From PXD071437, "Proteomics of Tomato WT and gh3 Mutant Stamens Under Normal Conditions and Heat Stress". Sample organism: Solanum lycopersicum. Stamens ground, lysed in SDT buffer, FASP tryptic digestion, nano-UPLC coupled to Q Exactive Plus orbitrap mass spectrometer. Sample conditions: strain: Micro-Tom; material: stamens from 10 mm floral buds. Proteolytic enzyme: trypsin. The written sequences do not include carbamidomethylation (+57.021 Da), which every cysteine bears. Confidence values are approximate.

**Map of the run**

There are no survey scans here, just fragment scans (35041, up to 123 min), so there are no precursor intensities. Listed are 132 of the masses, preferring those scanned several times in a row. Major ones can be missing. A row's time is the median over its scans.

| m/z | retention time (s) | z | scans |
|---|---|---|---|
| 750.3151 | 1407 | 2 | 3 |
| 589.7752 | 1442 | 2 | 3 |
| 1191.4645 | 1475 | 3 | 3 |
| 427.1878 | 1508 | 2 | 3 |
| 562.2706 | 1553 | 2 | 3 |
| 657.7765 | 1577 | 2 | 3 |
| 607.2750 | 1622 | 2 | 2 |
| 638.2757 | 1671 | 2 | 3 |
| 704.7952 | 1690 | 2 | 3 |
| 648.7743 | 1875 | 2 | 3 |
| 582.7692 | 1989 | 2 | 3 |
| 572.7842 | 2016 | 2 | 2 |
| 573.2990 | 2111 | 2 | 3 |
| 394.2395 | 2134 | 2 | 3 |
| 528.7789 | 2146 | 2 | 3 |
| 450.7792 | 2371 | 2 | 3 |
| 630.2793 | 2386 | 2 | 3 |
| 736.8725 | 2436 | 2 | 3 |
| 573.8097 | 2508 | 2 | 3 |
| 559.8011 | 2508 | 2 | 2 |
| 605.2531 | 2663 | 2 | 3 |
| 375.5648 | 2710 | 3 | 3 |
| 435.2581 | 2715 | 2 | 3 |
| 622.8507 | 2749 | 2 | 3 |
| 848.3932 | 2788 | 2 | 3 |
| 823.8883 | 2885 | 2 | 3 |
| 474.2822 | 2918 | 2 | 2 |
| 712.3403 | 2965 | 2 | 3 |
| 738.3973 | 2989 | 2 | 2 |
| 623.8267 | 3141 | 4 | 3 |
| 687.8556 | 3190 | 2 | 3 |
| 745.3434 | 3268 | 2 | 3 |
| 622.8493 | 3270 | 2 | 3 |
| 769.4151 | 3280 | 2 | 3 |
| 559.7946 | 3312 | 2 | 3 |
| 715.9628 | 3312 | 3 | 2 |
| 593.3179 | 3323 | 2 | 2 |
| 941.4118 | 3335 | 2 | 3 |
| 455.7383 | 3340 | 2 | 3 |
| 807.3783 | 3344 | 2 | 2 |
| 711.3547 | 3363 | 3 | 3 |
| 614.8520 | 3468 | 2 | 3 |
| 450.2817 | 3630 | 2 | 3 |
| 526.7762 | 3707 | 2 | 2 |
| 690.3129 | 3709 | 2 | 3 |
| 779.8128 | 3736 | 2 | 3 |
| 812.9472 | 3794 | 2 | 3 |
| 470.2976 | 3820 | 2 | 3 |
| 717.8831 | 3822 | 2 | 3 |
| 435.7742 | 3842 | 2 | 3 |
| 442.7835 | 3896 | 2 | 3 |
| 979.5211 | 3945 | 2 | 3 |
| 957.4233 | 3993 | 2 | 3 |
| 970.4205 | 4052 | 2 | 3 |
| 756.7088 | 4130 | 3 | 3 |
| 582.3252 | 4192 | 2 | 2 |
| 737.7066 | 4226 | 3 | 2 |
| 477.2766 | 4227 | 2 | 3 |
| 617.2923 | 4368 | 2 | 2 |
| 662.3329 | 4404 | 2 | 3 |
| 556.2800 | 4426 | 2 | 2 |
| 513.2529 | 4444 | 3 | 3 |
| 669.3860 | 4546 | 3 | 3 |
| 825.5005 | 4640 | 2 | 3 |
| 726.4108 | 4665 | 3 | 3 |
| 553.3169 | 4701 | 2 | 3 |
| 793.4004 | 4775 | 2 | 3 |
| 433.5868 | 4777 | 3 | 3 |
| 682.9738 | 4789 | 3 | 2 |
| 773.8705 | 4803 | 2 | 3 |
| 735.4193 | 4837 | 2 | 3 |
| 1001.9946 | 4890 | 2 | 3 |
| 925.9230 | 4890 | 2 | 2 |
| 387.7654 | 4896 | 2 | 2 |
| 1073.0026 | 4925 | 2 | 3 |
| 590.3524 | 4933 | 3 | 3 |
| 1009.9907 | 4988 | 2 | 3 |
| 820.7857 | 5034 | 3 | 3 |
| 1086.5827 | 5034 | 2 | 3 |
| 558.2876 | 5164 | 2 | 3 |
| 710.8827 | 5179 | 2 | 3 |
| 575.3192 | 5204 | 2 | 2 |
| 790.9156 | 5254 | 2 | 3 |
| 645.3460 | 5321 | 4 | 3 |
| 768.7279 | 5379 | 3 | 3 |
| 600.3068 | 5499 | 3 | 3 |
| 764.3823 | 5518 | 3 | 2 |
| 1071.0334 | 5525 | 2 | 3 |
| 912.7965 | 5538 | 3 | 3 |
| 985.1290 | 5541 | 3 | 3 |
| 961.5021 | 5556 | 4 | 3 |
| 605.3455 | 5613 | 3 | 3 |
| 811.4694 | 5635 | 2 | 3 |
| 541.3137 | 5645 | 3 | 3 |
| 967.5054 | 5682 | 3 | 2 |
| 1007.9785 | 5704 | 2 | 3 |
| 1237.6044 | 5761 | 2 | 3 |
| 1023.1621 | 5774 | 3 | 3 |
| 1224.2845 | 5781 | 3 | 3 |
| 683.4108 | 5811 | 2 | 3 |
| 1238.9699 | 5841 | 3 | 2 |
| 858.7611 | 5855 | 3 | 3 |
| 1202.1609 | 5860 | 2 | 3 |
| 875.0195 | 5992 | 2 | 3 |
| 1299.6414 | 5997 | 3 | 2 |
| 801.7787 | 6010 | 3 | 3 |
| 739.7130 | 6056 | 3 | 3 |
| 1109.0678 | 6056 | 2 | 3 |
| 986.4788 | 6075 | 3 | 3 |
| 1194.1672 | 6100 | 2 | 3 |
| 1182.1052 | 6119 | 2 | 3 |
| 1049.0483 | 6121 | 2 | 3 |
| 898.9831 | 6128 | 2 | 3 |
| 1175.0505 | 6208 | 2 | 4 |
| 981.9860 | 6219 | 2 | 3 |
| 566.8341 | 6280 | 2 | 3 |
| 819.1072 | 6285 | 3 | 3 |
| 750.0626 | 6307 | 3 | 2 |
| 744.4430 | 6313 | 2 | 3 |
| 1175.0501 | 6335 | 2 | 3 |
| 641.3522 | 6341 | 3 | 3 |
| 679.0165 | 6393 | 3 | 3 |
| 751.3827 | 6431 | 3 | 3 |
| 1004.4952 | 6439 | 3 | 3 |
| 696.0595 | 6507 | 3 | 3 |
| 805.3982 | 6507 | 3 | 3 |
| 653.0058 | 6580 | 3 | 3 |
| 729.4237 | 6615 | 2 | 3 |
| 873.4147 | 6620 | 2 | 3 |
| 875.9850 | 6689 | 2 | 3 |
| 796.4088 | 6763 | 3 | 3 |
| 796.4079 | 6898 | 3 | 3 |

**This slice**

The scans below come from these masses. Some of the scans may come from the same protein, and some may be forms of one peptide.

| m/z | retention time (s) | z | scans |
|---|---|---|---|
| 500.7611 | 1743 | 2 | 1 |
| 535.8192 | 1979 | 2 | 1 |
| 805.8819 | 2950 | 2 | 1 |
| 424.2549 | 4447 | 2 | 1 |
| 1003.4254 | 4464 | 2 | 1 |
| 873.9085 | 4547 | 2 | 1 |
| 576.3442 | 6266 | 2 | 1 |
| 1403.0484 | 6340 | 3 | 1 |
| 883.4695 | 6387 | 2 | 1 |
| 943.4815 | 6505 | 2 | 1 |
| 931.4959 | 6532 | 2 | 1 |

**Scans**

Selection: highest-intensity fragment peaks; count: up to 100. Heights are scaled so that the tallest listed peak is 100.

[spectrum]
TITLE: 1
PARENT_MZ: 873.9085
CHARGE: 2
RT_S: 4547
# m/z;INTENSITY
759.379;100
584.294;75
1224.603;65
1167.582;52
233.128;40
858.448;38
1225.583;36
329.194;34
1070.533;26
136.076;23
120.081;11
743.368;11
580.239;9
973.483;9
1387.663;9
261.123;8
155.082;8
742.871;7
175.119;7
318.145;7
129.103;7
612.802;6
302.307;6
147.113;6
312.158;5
Putative peptide: FDPYGPPDVPGFEPGR
Probability: 0.99
Peak assignments: 120.081 -> imm. F | 136.076 -> imm. Y | 155.082 -> int. GP | 175.119 -> y1 | 233.128 -> int. PY-CO | 261.123 -> int. PY | 312.158 -> int. PDV | 318.145 -> int. PYG | 329.194 -> y3 | 580.239 -> b5 | 584.294 -> y11++ | 612.802 -> y12++ | 742.871 -> y14++ | 743.368 -> y14++ 13C | 759.379 -> y7 | 858.448 -> y8 | 973.483 -> y9 | 1070.533 -> y10 | 1167.582 -> y11 | 1224.603 -> y12 | 1387.663 -> y13

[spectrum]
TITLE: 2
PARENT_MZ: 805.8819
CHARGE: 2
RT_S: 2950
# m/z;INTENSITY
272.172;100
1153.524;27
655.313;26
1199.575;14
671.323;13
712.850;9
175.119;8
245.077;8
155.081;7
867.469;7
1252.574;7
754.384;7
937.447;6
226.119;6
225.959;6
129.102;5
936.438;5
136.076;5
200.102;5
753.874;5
Putative peptide: GEPGAGGSMLVGPNDPR
Probability: 0.90
Peak assignments: 155.081 -> int. PG | 175.119 -> y1 | 226.119 -> int. PGA | 272.172 -> y2 | 655.313 -> y6 | 712.850 -> y15++ | 754.384 -> y7 | 867.469 -> y8 | 1199.575 -> y12

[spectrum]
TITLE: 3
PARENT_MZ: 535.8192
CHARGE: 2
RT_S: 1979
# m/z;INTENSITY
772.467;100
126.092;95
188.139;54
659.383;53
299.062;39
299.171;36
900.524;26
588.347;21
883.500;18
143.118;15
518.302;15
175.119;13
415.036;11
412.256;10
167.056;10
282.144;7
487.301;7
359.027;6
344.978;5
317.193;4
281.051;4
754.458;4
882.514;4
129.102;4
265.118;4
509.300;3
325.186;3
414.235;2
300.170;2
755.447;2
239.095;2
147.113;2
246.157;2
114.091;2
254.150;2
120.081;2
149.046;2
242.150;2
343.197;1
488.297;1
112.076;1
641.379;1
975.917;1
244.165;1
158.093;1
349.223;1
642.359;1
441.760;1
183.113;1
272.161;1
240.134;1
Putative peptide: LNAIEINKR
Probability: 0.40
Peak assignments: 158.093 -> y1-NH3 | 175.119 -> y1 | 282.144 -> b3-NH3 | 299.171 -> b3 | 412.256 -> b4 | 641.379 -> y5-H2O | 642.359 -> y5-NH3 | 659.383 -> y5 | 754.458 -> y6-H2O | 755.447 -> y6-NH3 | 772.467 -> y6

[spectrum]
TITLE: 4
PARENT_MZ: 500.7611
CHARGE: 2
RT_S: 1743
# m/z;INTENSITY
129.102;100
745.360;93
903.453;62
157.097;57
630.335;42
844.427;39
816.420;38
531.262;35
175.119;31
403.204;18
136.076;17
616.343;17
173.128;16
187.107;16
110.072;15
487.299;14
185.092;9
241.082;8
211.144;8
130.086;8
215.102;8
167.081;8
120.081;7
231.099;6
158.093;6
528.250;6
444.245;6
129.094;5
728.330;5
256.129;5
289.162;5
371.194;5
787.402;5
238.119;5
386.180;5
Putative peptide: GVVDVQNGGR
Probability: 0.99
Peak assignments: 129.102 -> a2 | 157.097 -> b2 | 158.093 -> y1-NH3 | 175.119 -> y1 | 187.107 -> int. VD-CO | 215.102 -> int. VD | 289.162 -> y3 | 371.194 -> b4 | 386.180 -> y4-NH3 | 403.204 -> y4 | 531.262 -> y5 | 630.335 -> y6 | 728.330 -> y7-NH3 | 745.360 -> y7 | 844.427 -> y8

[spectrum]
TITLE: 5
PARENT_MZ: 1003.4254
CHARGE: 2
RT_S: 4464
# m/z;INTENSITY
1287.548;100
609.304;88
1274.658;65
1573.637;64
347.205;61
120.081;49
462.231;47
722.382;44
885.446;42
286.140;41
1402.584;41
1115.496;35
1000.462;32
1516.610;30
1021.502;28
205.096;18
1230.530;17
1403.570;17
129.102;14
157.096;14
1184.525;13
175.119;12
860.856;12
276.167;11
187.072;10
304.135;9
Putative peptide: VGEFGNDGDDDYIFDATR
Probability: 0.99
Peak assignments: 120.081 -> imm. F | 129.102 -> a2 | 157.096 -> b2 | 175.119 -> y1 | 187.072 -> int. GE | 205.096 -> int. FG | 276.167 -> y2 | 286.140 -> b3 | 347.205 -> y3 | 462.231 -> y4 | 609.304 -> y5 | 722.382 -> y6 | 860.856 -> y15++ | 885.446 -> y7 | 1000.462 -> y8 | 1115.496 -> y9 | 1230.530 -> y10 | 1287.548 -> y11 | 1402.584 -> y12 | 1516.610 -> y13 | 1573.637 -> y14

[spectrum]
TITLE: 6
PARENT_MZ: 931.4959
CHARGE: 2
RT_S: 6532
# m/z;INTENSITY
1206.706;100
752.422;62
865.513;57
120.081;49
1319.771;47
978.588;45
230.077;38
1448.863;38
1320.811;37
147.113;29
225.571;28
Putative peptide: DNGQQLDLLILDTLYK
Probability: 0.90
Peak assignments: 147.113 -> y1 | 230.077 -> b2 | 752.422 -> y6 | 865.513 -> y7 | 978.588 -> y8 | 1206.706 -> y10 | 1319.771 -> y11

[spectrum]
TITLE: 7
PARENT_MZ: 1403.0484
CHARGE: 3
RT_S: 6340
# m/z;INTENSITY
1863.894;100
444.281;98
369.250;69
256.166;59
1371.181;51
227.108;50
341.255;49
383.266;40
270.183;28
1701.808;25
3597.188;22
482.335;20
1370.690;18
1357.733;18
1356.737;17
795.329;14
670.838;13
Putative peptide: VGVILPDLTSGAESQPVCLVNDVDDEKGPAYFTYIPSLK
Probability: 0.60
Peak assignments: 256.166 -> b3 | 270.183 -> y5-H2O++ | 341.255 -> a4 | 369.250 -> b4 | 383.266 -> int. GVIL | 444.281 -> y4 | 482.335 -> b5 | 1356.737 -> y12 | 1357.733 -> y12 13C | 1370.690 -> y24++ | 1371.181 -> y24++ 13C

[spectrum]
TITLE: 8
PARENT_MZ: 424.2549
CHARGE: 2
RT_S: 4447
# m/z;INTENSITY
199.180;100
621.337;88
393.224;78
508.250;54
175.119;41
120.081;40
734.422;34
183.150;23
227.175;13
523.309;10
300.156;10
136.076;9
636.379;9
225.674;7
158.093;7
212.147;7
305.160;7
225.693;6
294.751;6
Putative peptide: LLIDAFR
Probability: 0.99
Peak assignments: 120.081 -> imm. F | 158.093 -> y1-NH3 | 175.119 -> y1 | 199.180 -> a2 | 227.175 -> b2 | 300.156 -> int. IDA | 305.160 -> y2-NH3 | 393.224 -> y3 | 508.250 -> y4 | 621.337 -> y5 | 734.422 -> y6

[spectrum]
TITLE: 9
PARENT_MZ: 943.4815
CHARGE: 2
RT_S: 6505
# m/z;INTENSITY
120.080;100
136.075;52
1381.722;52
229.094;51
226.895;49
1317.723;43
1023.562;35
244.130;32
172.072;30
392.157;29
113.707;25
Putative peptide: NGGYLPFNPLGVLM(ox)SYK
Probability: 0.90
Peak assignments: 120.080 -> imm. F | 136.075 -> imm. Y | 172.072 -> b2 | 229.094 -> b3 | 392.157 -> b4 | 1023.562 -> y9 | 1317.723 -> y12-CH4SO | 1381.722 -> y12

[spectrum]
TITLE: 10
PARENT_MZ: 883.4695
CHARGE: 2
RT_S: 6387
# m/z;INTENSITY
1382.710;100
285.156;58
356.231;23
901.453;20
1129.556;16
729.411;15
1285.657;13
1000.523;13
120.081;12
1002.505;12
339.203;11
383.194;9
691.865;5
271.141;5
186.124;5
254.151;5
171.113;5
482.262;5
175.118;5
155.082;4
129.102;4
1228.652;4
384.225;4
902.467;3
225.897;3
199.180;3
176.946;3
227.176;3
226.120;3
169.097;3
Putative peptide: IGNVPGVEVGDIFFFR
Probability: 0.99
Peak assignments: 120.081 -> imm. F | 155.082 -> int. PG | 171.113 -> b2 | 175.118 -> y1 | 254.151 -> int. VPG | 271.141 -> int. GNV | 285.156 -> b3 | 356.231 -> a4 | 383.194 -> int. PGVE | 384.225 -> b4 | 482.262 -> int. PGVEV | 691.865 -> y12++ | 729.411 -> y5 | 901.453 -> y7 | 1000.523 -> y8 | 1129.556 -> y9 | 1228.652 -> y10 | 1285.657 -> y11 | 1382.710 -> y12

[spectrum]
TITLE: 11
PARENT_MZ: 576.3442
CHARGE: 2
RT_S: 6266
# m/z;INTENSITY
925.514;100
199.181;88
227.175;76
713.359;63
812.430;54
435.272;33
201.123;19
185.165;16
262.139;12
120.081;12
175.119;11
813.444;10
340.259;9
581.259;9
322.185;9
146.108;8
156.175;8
Putative peptide: ILLVYDLFR
Probability: 0.98
Peak assignments: 120.081 -> imm. F | 175.119 -> y1 | 199.181 -> a2 | 227.175 -> b2 | 322.185 -> y2 | 340.259 -> b3 | 435.272 -> y3 | 713.359 -> y5 | 812.430 -> y6 | 925.514 -> y7

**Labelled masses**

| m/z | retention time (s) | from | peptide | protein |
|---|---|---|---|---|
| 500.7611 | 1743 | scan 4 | GVVDVQNGGR | Histone-lysine N-methyltransferase, H3 lysine-9 specific SUVH1 (A0A3Q7IJC6) |
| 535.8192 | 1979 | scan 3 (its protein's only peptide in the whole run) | LNAIEINKR (only a guess) | Pentacotripeptide-repeat region of PRORP domain-containing protein (K4C453), if the peptide is right (rests on one peptide) |
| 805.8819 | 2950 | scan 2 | GEPGAGGSMLVGPNDPR | PI31 proteasome regulator N-terminal domain-containing protein (A0A3Q7HXZ5) |
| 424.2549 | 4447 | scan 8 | LLIDAFR | PI31 proteasome regulator N-terminal domain-containing protein (A0A3Q7HXZ5) |
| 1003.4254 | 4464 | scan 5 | VGEFGNDGDDDYIFDATR | Histone-lysine N-methyltransferase, H3 lysine-9 specific SUVH1 (A0A3Q7IJC6) |
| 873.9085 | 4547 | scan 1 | FDPYGPPDVPGFEPGR | PI31 proteasome regulator N-terminal domain-containing protein (A0A3Q7HXZ5) |
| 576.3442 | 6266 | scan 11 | ILLVYDLFR | Histone-lysine N-methyltransferase, H3 lysine-9 specific SUVH1 (A0A3Q7IJC6) |
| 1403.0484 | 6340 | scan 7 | VGVILPDLTSGAESQPVCLVNDVDDEKGPAYFTYIPSLK (uncertain) | Histone-lysine N-methyltransferase, H3 lysine-9 specific SUVH1 (A0A3Q7IJC6), if the peptide is right |
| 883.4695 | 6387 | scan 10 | IGNVPGVEVGDIFFFR | Histone-lysine N-methyltransferase, H3 lysine-9 specific SUVH1 (A0A3Q7IJC6) |
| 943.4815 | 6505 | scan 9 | NGGYLPFNPLGVLM(ox)SYK | Histone-lysine N-methyltransferase, H3 lysine-9 specific SUVH1 (A0A3Q7IJC6) |
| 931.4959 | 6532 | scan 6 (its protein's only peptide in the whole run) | DNGQQLDLLILDTLYK | Metallo-beta-lactamase domain-containing protein (A0A3Q7HJY8) (rests on one peptide) |

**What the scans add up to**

- Scans 1, 2 and 8: 3 peptides of PI31 proteasome regulator N-terminal domain-containing protein (A0A3Q7HXZ5). These scans cover residues 99-105, 244-260 and 284-299 of its 327 residues.
- Scans 4, 5, 9, 10 and 11: 5 peptides of Histone-lysine N-methyltransferase, H3 lysine-9 specific SUVH1 (LOC101258606, A0A3Q7IJC6). These scans cover residues 214-222, 263-278, 370-379, 509-525 and 591-608 of its 714 residues. Scan 7 may belong here too.